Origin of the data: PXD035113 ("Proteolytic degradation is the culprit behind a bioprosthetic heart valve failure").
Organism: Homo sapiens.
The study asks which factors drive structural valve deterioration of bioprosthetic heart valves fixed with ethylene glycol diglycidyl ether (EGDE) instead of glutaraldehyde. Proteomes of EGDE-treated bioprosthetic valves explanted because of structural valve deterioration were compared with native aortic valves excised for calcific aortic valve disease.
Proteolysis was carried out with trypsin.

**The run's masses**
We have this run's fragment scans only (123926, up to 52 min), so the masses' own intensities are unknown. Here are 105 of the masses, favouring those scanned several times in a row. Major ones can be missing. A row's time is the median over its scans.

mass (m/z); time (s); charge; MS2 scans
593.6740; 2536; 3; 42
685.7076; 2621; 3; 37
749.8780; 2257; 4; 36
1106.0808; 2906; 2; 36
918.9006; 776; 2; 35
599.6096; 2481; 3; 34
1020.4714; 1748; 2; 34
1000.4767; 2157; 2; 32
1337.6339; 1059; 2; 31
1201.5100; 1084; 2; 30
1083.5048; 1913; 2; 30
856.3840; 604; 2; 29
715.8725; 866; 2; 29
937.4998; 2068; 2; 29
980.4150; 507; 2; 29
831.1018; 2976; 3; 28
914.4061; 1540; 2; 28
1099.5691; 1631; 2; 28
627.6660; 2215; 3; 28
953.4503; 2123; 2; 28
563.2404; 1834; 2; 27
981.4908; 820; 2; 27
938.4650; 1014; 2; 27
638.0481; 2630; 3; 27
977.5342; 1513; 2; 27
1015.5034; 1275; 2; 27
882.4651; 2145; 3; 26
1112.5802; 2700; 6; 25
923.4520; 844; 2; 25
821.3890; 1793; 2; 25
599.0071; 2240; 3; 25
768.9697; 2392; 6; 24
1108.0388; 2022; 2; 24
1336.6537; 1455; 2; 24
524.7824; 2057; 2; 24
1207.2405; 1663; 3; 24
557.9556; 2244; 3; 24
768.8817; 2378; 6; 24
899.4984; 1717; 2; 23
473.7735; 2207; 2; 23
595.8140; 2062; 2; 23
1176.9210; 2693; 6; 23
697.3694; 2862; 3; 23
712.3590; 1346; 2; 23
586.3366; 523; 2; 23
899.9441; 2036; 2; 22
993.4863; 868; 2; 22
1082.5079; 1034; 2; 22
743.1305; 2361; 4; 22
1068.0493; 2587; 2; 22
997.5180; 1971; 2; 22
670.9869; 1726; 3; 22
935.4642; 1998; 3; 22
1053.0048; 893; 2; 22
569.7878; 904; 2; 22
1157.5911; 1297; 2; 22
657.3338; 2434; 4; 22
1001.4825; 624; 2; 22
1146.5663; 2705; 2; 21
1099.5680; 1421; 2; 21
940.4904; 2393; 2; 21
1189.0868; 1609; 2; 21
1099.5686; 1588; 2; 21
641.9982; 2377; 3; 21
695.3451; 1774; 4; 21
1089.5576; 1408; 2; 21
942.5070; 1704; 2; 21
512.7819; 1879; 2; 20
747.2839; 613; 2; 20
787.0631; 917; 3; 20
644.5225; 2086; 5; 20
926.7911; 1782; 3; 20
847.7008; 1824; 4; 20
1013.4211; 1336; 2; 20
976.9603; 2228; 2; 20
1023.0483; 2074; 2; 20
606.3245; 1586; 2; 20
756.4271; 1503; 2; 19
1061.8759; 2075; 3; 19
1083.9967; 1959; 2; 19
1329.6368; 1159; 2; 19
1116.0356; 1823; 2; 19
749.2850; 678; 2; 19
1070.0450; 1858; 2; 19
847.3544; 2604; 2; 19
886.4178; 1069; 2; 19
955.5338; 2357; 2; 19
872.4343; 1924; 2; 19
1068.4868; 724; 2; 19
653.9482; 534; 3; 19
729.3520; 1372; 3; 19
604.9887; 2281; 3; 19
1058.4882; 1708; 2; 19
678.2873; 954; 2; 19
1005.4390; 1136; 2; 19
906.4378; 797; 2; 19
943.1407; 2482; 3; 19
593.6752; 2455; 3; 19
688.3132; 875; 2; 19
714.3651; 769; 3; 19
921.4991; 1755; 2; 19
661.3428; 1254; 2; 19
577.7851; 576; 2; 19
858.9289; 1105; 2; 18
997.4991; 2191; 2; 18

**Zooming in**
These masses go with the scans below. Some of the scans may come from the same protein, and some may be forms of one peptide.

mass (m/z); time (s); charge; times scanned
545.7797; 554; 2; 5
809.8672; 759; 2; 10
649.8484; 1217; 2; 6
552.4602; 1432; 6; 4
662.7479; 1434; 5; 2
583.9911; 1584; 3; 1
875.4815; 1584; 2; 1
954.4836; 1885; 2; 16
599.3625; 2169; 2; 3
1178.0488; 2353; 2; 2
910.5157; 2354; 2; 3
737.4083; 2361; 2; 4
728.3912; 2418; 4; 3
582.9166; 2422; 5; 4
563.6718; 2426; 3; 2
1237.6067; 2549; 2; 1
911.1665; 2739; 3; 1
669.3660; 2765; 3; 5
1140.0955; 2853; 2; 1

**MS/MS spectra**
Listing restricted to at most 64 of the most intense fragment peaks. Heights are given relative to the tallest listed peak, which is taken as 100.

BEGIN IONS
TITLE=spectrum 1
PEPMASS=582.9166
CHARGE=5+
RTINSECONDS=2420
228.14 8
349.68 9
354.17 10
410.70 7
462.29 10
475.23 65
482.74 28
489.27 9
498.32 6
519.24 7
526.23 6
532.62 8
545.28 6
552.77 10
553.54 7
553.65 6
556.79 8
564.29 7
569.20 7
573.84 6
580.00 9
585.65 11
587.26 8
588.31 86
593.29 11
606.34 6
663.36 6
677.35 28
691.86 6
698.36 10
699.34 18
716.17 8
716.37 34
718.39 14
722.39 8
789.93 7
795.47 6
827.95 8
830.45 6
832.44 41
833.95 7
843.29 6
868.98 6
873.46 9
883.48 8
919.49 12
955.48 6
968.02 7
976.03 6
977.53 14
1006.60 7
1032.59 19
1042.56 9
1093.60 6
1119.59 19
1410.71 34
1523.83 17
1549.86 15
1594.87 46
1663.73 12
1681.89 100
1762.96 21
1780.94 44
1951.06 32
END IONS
Possible sequences:
#1 SRPHDNIVISPHGIASVLGMLQLGADGR, good, 90%
From: Glia-derived nexin (SERPINE2, P07093)
Identified fragments: b16 at 1681.89 | y6 at 588.31 | y5 at 475.23 | b15 at 1594.87 | b17 at 1780.94 | b16-H2O(2+) at 832.44 | y7 at 716.37 | b13 at 1410.71 | b19 at 1951.06 | b12(2+) at 677.35 | b17-H2O at 1762.96 | b10 at 1119.59 | y7-NH3 at 699.34 | b14 at 1523.83 | b8 at 919.49 | b6(2+) at 354.17 | y7-H2O at 698.36 | y7-H2O(2+) at 349.68 | y11-H2O(2+) at 556.79 | int(NI) at 228.14 | b7(2+) at 410.70 | b19(2+) at 976.03 | y22-H2O(2+) at 1093.60

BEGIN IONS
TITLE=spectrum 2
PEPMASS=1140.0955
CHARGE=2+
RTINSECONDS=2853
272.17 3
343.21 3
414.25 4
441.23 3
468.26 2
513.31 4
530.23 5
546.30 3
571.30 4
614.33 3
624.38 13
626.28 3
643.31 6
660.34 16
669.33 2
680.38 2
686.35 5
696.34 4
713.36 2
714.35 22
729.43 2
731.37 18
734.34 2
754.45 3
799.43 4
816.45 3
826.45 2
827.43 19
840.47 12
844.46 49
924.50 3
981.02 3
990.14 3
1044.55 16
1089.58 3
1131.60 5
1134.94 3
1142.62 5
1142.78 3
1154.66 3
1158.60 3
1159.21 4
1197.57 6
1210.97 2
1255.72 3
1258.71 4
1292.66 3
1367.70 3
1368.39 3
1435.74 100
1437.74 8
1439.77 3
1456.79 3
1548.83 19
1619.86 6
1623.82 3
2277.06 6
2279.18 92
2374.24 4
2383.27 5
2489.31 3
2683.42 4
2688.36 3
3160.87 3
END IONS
Possible sequences:
#1 NGFLN[Deamidated]LALPFFGFSEPLAAPR, tentative, 50%
#2 N[Deamidated]GFLNLALPFFGFSEPLAAPR, tentative, 45%
Localization is not certain.
From: Ubiquitin-like modifier-activating enzyme 1 (UBA1, P22314)
Identified fragments for the first candidate: y13 at 1435.74 | b8 at 844.46 | b7-NH3 at 714.35 | b8-NH3 at 827.43 | y14 at 1548.83 | b7 at 731.37 | y10 at 1044.55 | b6 at 660.34 | y6 at 624.38 | y8 at 840.47 | y15 at 1619.86 | b6-NH3 at 643.31 | b5-NH3 at 530.23 | p-NH3(2+) at 1131.60 | y4 at 414.25 | y2 at 272.17 | b12 at 1292.66 | y18(2+) at 981.02 | y3 at 343.21 | y17(2+) at 924.50 | b8-H2O at 826.45 | b7-H2O at 713.36

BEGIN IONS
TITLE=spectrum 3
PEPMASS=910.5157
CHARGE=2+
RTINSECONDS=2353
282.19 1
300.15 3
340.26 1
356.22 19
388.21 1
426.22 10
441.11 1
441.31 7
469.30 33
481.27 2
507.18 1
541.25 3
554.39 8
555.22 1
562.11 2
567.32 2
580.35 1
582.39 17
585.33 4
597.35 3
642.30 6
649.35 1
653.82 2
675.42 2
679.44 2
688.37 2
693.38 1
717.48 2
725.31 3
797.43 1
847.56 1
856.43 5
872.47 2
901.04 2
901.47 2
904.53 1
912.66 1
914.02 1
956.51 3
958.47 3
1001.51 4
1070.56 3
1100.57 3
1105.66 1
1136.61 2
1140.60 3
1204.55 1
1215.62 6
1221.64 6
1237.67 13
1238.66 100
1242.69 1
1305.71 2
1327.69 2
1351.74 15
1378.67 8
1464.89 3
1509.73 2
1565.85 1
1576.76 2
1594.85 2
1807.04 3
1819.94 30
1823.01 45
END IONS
Possible sequences:
#1 ILELLPALTTLTN[Deamidated]HNR, good, 95%
From: Fibrillin-1 (FBN1, P35555)
Identified fragments: y11 at 1238.66 | b4 at 469.30 | b3 at 356.22 | b5 at 582.39 | y12 at 1351.74 | y3 at 426.22 | a5 at 554.39 | a4 at 441.31 | y5 at 642.30 | y11-NH3 at 1221.64 | y7 at 856.43 | y4 at 541.25 | y9 at 1070.56 | b6 at 679.44 | y14(2+) at 797.43

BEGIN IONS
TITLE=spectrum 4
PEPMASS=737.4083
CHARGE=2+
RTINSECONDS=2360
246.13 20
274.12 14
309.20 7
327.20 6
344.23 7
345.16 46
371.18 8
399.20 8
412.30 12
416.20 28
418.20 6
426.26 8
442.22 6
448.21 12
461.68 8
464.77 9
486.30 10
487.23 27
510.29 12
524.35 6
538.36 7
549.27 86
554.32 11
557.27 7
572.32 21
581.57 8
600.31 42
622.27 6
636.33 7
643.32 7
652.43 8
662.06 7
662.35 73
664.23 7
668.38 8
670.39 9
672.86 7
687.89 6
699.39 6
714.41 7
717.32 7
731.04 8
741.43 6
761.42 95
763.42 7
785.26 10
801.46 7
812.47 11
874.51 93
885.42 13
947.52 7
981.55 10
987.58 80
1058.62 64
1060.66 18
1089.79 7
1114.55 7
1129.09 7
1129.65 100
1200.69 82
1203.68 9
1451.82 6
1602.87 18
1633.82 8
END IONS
Possible sequences:
#1 C[Carbamidomethyl]LAAALIVLTESGR, firm, 99%
From: a variant or close relative of Pyruvate kinase PKM (PKM, P14618)
Identified fragments: y11 at 1129.65 | y7 at 761.42 | y8 at 874.51 | y5 at 549.27 | y12 at 1200.69 | y9 at 987.58 | y6 at 662.35 | y10 at 1058.62 | b3 at 345.16 | b6 at 600.31 | b4 at 416.20 | b5 at 487.23 | a6 at 572.32 | a2 at 246.13 | b2 at 274.12 | y4 at 448.21 | b8 at 812.47 | int(LAAA) at 327.20

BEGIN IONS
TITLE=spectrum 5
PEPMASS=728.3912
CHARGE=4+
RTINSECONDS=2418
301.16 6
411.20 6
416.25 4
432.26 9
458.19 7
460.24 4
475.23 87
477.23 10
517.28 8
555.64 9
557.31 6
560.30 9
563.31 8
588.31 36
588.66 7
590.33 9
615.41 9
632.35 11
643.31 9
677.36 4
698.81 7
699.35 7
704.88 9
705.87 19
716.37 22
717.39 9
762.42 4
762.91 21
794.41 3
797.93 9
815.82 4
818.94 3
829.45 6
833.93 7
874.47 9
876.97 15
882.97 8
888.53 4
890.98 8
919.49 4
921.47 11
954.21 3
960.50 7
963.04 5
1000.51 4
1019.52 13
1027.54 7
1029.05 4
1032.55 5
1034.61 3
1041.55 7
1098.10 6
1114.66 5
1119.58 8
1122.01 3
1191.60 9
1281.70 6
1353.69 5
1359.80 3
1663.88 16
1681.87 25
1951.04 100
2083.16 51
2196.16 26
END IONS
Same neutral mass as scan 1, at another charge and at about the same time. The peaks in common include that scan's b8, b10, b12(2+), b16, b19, y5, y6 and y7.
Possible sequences:
#1 SRPHDNIVISPHGIASVLGMLQLGADGR, good, 90%
From: Glia-derived nexin (SERPINE2, P07093)
Identified fragments: b19 at 1951.04 | y5 at 475.23 | y6 at 588.31 | b16 at 1681.87 | y7 at 716.37 | b13(2+) at 705.87 | b16-H2O at 1663.88 | b15(2+) at 797.93 | b10(2+) at 560.30 | b17(2+) at 890.98 | b10 at 1119.58 | y7-NH3 at 699.35 | y5-NH3 at 458.19 | y9 at 960.50 | b20(2+) at 1041.55 | b21(2+) at 1098.10 | y8 at 829.45 | b9 at 1032.55 | b12 at 1353.69 | b8 at 919.49 | b8(2+) at 460.24 | y10-NH3 at 1000.51 | b12(2+) at 677.36

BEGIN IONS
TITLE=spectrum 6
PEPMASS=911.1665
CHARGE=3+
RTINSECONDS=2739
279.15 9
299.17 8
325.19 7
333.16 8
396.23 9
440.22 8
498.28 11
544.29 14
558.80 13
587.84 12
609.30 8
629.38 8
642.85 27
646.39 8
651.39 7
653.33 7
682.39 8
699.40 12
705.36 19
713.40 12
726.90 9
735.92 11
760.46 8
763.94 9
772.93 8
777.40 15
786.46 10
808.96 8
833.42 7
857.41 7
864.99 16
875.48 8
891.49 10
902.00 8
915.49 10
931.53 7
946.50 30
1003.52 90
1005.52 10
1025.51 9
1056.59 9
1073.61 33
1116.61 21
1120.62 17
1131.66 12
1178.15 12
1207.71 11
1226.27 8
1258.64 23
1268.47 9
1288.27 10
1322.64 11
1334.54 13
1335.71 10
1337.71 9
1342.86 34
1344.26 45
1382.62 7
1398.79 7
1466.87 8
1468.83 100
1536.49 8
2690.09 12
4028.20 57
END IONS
Possible sequences:
#1 KLAYVAAGDLAPINAFIGGLAAQEVMK, good, 90%
From: Ubiquitin-like modifier-activating enzyme 1 (UBA1, P22314)
Identified fragments: b15 at 1468.83 | y10 at 1003.52 | b11 at 1073.61 | y9 at 946.50 | y11 at 1116.61 | y6 at 705.36 | b17(2+) at 864.99 | y11(2+) at 558.80 | b14(2+) at 699.40 | b24(2+) at 1178.15 | int(APIN) at 396.23 | b11-NH3 at 1056.59 | b6 at 646.39 | int(INA) at 299.17

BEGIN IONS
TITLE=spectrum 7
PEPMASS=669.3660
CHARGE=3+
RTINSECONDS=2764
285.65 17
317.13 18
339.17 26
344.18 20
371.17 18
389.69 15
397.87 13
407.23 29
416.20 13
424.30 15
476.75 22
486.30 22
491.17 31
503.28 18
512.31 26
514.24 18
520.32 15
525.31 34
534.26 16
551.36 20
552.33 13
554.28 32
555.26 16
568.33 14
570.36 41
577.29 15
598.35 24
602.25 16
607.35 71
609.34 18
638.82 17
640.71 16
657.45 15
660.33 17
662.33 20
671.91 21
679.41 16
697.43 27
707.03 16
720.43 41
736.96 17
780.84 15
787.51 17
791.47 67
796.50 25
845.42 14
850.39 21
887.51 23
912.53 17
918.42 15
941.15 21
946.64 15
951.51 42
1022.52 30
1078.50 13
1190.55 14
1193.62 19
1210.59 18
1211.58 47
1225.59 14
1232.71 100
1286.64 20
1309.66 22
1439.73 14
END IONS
Possible sequences:
#1 ITVVGVGAVGMAC[Carbamidomethyl]AISILM[Oxidation]K, firm, 99%
From: L-lactate dehydrogenase A chain (LDHA, P00338)
Identified fragments: y5 at 607.35 | y7 at 791.47 | y8 at 951.51 | y6 at 720.43 | y9 at 1022.52 | y3 at 407.23 | b8 at 697.43 | b9 at 796.50 | y12 at 1309.66 | b6-H2O at 551.36 | b14 at 1286.64 | y4-NH3 at 503.28 | y11 at 1210.59 | b8-H2O at 679.41 | y10(2+) at 577.29 | y4 at 520.32 | int(AC[Carbamidomethyl]AI) at 416.20

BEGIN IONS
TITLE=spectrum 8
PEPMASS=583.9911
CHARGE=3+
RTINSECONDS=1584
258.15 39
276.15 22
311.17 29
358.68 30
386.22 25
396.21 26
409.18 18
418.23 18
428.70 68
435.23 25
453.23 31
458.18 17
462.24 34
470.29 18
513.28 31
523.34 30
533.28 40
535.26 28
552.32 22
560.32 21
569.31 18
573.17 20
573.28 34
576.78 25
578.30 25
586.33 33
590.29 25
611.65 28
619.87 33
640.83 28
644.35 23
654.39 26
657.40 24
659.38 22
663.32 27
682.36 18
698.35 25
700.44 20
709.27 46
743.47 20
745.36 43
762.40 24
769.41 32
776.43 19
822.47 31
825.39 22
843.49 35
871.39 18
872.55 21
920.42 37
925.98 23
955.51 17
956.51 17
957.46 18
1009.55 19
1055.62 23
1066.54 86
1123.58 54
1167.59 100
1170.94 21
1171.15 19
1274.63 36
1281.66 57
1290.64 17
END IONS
Possible sequences:
#1 IVSGIITPIHEQWEK, firm, 99%
From: Proteasome inhibitor PI31 subunit (PSMF1, Q92530)
Identified fragments: y9 at 1167.59 | y8 at 1066.54 | y6(2+) at 428.70 | y2-H2O at 258.15 | y4-NH3 at 573.28 | y3 at 462.24 | y13(2+) at 769.41 | y10(2+) at 640.83 | y4 at 590.29 | y2 at 276.15 | b5 at 470.29

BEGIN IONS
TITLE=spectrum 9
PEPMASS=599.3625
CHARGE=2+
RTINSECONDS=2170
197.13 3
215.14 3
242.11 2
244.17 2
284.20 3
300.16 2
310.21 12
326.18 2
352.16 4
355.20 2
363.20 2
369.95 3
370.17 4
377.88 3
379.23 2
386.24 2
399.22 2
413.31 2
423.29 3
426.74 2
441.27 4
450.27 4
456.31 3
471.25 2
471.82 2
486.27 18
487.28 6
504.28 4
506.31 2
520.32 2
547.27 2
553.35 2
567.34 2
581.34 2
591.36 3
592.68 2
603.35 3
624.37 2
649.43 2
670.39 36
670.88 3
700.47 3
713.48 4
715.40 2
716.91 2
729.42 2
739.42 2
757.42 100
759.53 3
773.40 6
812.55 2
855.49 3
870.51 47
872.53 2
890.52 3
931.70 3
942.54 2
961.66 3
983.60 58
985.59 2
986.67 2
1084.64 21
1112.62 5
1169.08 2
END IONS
Possible sequences: not identified

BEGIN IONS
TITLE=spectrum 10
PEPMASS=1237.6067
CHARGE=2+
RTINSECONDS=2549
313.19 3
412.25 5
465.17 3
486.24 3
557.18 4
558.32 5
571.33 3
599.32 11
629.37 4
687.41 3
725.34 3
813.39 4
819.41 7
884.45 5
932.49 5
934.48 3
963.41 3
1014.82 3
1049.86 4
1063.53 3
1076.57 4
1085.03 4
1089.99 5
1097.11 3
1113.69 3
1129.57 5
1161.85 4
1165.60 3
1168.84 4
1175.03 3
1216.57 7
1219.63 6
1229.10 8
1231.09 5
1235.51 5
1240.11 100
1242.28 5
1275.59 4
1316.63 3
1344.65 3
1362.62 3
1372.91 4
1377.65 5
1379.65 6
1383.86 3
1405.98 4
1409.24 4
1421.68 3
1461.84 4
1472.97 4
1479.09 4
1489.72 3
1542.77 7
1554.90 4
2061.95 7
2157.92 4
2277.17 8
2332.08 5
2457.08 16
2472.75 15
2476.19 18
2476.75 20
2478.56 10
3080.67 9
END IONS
Possible sequences:
#1 GLEWIGYIYYSGSTYYNPSLK, good, 90%
From: Immunoglobulin heavy variable 4-30-4 (IGHV4-30-4, P0DP06) (or a close relative)
Identified fragments: b5 at 599.32 | p-NH3(2+) at 1229.10 | y11 at 1216.57 | b7 at 819.41 | y12 at 1379.65 | b8 at 932.49 | y7 at 884.45 | y10 at 1129.57 | y5 at 558.32 | b4 at 486.24 | b13 at 1489.72 | a5 at 571.33 | y12-NH3 at 1362.62

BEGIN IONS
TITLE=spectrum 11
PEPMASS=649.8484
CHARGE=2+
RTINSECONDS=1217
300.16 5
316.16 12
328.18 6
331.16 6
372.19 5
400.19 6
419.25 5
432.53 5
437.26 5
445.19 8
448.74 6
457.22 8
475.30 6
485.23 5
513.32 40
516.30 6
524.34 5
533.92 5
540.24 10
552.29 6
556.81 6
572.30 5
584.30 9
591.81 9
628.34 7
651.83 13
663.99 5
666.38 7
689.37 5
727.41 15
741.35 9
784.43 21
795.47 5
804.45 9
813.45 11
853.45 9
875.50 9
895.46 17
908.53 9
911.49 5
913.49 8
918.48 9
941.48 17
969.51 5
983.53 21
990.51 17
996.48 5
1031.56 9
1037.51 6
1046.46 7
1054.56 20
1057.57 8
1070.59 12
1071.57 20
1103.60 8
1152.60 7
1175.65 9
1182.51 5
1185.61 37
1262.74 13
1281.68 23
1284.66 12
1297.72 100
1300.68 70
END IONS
Possible sequences:
#1 MLAAQGVDPGLAR, firm, 99%
From: Thymidine phosphorylase (TYMP, P19971)
Identified fragments: y5 at 513.32 | y8 at 784.43 | y10 at 983.53 | y11 at 1054.56 | y9-NH3 at 895.46 | y7 at 727.41 | b3 at 316.16 | y6 at 628.34

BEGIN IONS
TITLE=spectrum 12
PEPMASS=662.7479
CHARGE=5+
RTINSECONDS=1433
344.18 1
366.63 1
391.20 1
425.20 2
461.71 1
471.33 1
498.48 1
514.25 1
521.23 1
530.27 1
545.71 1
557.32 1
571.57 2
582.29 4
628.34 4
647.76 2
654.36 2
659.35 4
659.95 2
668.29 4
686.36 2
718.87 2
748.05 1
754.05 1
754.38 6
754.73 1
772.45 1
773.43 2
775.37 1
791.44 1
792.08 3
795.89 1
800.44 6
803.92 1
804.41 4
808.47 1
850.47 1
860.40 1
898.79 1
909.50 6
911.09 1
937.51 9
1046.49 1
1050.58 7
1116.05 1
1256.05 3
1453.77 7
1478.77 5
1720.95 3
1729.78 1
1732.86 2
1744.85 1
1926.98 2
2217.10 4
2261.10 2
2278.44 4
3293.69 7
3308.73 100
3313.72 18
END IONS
Possible sequences:
#1 FSRPAQLHIGFQALHQFC[Carbamidomethyl]AQHGRPPRPR, good, 90%
From: Ubiquitin-like modifier-activating enzyme 1 (UBA1, P22314)
Identified fragments: b8 at 937.51 | b9 at 1050.58 | b13 at 1453.77 | b7 at 800.44 | y12 at 1478.77 | p-NH3(5+) at 659.35 | b13-NH3(2+) at 718.87 | a7 at 772.45 | y19(3+) at 754.05 | b6(2+) at 344.18 | y13(2+) at 803.92

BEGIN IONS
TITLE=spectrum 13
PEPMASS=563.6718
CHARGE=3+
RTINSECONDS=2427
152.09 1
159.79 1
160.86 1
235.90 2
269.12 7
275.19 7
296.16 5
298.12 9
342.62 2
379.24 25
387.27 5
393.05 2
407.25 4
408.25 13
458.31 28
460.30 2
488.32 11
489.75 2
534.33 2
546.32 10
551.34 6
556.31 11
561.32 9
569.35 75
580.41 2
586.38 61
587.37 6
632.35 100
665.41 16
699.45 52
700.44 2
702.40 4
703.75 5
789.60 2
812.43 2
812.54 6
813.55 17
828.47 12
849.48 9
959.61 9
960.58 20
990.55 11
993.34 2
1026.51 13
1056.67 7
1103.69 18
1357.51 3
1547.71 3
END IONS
Possible sequences: unknown

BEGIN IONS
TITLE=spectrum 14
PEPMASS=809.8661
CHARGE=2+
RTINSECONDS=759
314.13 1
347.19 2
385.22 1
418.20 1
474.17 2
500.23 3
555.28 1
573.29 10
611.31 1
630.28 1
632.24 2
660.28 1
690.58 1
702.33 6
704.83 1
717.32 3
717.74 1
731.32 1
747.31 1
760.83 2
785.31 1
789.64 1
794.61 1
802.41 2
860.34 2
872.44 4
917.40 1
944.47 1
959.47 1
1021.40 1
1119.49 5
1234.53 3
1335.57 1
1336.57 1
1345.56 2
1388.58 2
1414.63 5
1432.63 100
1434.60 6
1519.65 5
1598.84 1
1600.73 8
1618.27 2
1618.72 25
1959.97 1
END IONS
Possible sequences:
#1 VSPTDC[Carbamidomethyl]SAVEPEAEK, firm, 99%
From: Histidine-rich glycoprotein (HRG, P04196)
Identified fragments: y13 at 1432.63 | p at 1618.72 | y5 at 573.29 | y6 at 702.33 | y10 at 1119.49 | y13-H2O at 1414.63 | y14 at 1519.65 | y8 at 872.44 | y11 at 1234.53 | b5 at 500.23 | y3 at 347.19 | int(PTDC[Carbamidomethyl]) at 474.17 | b6 at 660.28 | b9 at 917.40 | y12 iso1 at 1336.57 | y9 at 959.47 | y12 at 1335.57 | y5-H2O at 555.28

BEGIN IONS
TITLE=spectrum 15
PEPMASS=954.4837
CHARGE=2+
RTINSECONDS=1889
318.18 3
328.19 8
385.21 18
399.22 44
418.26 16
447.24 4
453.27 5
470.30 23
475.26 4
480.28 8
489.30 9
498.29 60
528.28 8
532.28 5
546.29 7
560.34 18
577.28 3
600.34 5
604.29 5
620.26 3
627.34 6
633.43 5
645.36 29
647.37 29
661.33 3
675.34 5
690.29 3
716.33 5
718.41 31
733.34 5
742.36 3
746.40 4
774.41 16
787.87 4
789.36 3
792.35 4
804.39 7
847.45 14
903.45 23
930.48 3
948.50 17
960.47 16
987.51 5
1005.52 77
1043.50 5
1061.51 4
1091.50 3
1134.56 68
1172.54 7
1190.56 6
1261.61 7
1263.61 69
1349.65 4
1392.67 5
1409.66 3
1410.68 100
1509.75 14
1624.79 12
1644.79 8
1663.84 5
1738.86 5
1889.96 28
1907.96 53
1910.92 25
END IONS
Possible sequences:
#1 AVLDVFEEGTEASAATAVK, firm, 99%
From: Alpha-1-antichymotrypsin (SERPINA3, P01011)
Identified fragments: y14 at 1410.68 | y11 at 1005.52 | y13 at 1263.61 | y12 at 1134.56 | b5 at 498.29 | p at 1907.96 | b4 at 399.22 | y8 at 718.41 | b6 at 645.36 | y7 at 647.37 | a5 at 470.30 | b8 at 903.45 | y6 at 560.34 | y10 at 948.50 | b9 at 960.47 | b7 at 774.41 | y4 at 418.26 | y15 at 1509.75 | y9 at 847.45 | y16 at 1624.79 | y5 at 489.30 | b5-H2O at 480.28 | b17-H2O at 1644.79 | int(VLD) at 328.19 | b11-H2O at 1172.54 | b12 at 1261.61 | y16-NH3(2+) at 804.39 | b11 at 1190.56 | b6-H2O at 627.34 | y14-H2O at 1392.67 | y11-H2O at 987.51 | b10-H2O at 1043.50 | int(LDVF) at 475.26 | b10 at 1061.51 | y10-H2O at 930.48

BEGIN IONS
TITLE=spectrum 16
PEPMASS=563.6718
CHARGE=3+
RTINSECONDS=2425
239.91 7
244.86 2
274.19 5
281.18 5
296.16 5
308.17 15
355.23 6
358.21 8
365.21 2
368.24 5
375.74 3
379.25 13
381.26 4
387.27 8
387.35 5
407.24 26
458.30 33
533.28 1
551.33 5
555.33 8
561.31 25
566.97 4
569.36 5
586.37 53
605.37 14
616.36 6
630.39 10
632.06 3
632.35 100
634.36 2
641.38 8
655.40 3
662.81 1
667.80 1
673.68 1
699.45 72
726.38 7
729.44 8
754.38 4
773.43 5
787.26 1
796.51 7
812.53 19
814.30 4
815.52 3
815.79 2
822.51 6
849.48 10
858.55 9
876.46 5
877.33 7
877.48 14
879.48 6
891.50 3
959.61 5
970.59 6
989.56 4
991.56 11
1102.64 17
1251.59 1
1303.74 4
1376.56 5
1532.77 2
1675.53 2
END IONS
Possible sequences:
#1 VM[Oxidation]LLLLLSALAGLFGAA, tentative, 60%
From: Apolipoprotein D (APOD, P05090), if the peptide is right
Identified fragments: b6 at 699.45 | b5 at 586.37 | b7 at 812.53 | y10 at 877.48 | b9 at 970.59

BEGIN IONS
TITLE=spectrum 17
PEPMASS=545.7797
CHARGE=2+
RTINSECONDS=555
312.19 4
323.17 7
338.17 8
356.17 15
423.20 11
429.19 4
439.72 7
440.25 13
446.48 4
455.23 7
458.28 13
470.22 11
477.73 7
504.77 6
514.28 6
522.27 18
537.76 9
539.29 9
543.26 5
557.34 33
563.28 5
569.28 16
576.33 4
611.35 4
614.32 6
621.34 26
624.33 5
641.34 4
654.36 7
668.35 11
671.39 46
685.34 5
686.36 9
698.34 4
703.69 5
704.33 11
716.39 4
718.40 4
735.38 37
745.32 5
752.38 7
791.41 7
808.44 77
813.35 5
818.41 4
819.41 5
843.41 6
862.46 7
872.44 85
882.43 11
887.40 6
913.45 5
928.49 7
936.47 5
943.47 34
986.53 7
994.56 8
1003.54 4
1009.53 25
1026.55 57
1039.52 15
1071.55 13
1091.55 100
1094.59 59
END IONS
Possible sequences:
#1 FAHNVVTM[Oxidation]R, good, 90%
From: Inter-alpha-trypsin inhibitor heavy chain H3 (ITIH3, Q06033)
Identified fragments: y7 at 872.44 | y7-CH4SO at 808.44 | y6 at 735.38 | y8 at 943.47 | y5-CH4SO at 557.34 | y5 at 621.34 | y4 at 522.27 | b5 at 569.28 | b3 at 356.17 | b6 at 668.35 | b4 at 470.22 | y3 at 423.20 | b7-NH3 at 752.38

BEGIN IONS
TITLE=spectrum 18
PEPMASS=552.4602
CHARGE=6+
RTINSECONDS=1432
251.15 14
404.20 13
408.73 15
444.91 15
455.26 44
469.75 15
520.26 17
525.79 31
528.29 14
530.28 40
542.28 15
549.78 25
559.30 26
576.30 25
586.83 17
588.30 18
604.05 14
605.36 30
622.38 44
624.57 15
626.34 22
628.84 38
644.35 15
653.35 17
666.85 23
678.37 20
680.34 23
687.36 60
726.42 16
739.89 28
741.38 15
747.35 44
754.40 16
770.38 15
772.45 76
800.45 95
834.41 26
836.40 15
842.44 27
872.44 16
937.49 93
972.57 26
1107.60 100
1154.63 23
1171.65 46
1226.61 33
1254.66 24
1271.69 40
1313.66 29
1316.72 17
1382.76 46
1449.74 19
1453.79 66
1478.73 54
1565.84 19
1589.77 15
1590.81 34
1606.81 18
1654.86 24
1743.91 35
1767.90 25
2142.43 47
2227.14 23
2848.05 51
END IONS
Same neutral mass as scan 12, at another charge and at about the same time. The peaks in common include scan 12's b7, b8 and b13.
Possible sequences:
#1 FSRPAQLHIGFQALHQFC[Carbamidomethyl]AQHGRPPRPR, firm, 99%
From: Ubiquitin-like modifier-activating enzyme 1 (UBA1, P22314)
Identified fragments: b10 at 1107.60 | b7 at 800.45 | b8 at 937.49 | a7 at 772.45 | b13 at 1453.79 | b6 at 687.36 | y12 at 1478.73 | y10 at 1171.65 | y5 at 622.38 | b9(2+) at 525.79 | y5-NH3 at 605.36 | y12(2+) at 739.89 | y8 at 972.57 | b5 at 559.30 | b11 at 1254.66 | y10-NH3 at 1154.63 | y13 at 1606.81 | y14(2+) at 872.44 | y13-NH3 at 1589.77 | int(LH) at 251.15

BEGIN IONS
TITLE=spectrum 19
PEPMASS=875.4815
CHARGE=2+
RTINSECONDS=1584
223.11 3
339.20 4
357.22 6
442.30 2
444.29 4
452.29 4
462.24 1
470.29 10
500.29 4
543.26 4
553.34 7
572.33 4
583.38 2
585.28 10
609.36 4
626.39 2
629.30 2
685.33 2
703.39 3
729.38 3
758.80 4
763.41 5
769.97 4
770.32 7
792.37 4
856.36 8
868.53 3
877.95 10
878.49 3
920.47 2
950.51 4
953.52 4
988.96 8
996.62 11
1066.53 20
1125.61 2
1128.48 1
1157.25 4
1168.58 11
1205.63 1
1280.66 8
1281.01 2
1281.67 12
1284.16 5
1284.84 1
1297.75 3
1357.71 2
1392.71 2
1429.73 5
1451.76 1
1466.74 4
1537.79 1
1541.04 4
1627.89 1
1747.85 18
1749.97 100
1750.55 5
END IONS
The same neutral mass as scan 8, at another charge and at about the same time. Recurring here: that scan's b5, y3 and y8.
Possible sequences:
#1 IVSGIITPIHEQWEK, good, 90%
From: Proteasome inhibitor PI31 subunit (PSMF1, Q92530)
Identified fragments: y8 at 1066.53 | y10 iso1 at 1281.67 | b5 at 470.29 | y10 at 1280.66 | b4 at 357.22 | b4-H2O at 339.20 | b5-H2O at 452.29 | b13-NH3(2+) at 729.38 | b6 at 583.38 | a5 at 442.30 | y3 at 462.24 | y13 at 1537.79

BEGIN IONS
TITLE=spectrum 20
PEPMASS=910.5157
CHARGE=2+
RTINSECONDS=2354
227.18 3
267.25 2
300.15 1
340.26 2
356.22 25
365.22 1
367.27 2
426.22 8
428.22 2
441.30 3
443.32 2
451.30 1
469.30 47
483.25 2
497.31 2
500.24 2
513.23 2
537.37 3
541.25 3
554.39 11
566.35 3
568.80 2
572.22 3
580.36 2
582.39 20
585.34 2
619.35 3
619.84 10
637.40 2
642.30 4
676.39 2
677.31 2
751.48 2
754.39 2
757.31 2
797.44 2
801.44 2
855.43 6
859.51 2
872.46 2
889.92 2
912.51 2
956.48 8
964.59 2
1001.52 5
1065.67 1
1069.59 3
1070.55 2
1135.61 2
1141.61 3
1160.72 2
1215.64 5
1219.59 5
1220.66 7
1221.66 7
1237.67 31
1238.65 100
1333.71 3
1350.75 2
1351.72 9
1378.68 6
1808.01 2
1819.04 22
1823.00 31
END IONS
Same precursor as scan 3 and at about the same time. Shared peaks include scan 3's b5, y3, y4, y5, y9, y11, y12 and y14(2+).
Possible sequences:
#1 ILELLPALTTLTN[Deamidated]HNR, good, 90%
From: Fibrillin-1 (FBN1, P35555)
Identified fragments: y11 at 1238.65 | b4 at 469.30 | b3 at 356.22 | b5 at 582.39 | a5 at 554.39 | y11(2+) at 619.84 | y12 at 1351.72 | y3 at 426.22 | y11-H2O iso1 at 1221.66 | y11-H2O at 1220.66 | y5 at 642.30 | y10 at 1141.61 | b2 at 227.18 | y4 at 541.25 | y12-H2O at 1333.71 | y14(2+) at 797.44 | y9 at 1070.55 | b11-H2O at 1160.72 | b10 at 1065.67 | b4-H2O at 451.30

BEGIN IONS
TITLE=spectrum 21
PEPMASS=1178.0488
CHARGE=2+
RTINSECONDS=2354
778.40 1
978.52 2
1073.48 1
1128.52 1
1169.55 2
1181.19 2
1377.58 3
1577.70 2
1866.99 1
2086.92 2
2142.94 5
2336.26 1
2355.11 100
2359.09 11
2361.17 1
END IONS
Possible sequences:
#1 VLGPYTFSIC[Carbamidomethyl]DTSNFSDYIR, tentative, 60%
From: Ubiquitin-like modifier-activating enzyme 1 (UBA1, P22314), if the peptide is right
Identified fragments: y18 at 2142.94 | y11 at 1377.58 | y13 at 1577.70 | p-NH3(2+) at 1169.55 | b9 at 978.52 | b7 at 778.40 | y19(2+) at 1128.52

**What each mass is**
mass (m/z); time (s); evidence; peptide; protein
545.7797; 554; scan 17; FAHNVVTM[Oxidation]R; ITIH3
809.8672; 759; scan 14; VSPTDC[Carbamidomethyl]SAVEPEAEK; HRG
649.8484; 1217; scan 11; MLAAQGVDPGLAR; TYMP
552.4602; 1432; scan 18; FSRPAQLHIGFQALHQFC[Carbamidomethyl]AQHGRPPRPR; UBA1
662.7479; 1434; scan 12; FSRPAQLHIGFQALHQFC[Carbamidomethyl]AQHGRPPRPR; UBA1
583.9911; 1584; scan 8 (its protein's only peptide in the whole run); IVSGIITPIHEQWEK; PSMF1 (rests on one peptide)
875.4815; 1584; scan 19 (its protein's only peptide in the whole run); IVSGIITPIHEQWEK; PSMF1 (rests on one peptide)
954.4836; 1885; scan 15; AVLDVFEEGTEASAATAVK; SERPINA3
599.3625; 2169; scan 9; unassigned; -
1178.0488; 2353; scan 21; VLGPYTFSIC[Carbamidomethyl]DTSNFSDYIR (uncertain); UBA1, if the peptide is right
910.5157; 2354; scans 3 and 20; ILELLPALTTLTN[Deamidated]HNR; FBN1
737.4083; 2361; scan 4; C[Carbamidomethyl]LAAALIVLTESGR; a variant or close relative of PKM
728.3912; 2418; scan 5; SRPHDNIVISPHGIASVLGMLQLGADGR; SERPINE2
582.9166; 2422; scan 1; SRPHDNIVISPHGIASVLGMLQLGADGR; SERPINE2
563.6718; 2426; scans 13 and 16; VM[Oxidation]LLLLLSALAGLFGAA (uncertain); APOD, if the peptide is right
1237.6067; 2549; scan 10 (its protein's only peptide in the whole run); GLEWIGYIYYSGSTYYNPSLK; IGHV4-30-4 (or a close relative) (rests on one peptide)
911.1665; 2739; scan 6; KLAYVAAGDLAPINAFIGGLAAQEVMK; UBA1
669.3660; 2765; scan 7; ITVVGVGAVGMAC[Carbamidomethyl]AISILM[Oxidation]K; LDHA
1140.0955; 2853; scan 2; NGFLN[Deamidated]LALPFFGFSEPLAAPR (site uncertain); UBA1

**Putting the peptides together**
- Scans 2, 6, 12 and 18: 3 peptides of Ubiquitin-like modifier-activating enzyme 1 (UBA1, P22314). These scans cover residues 323-350, 385-411 and 924-944 of its 1058 residues. Scan 21 may belong here too.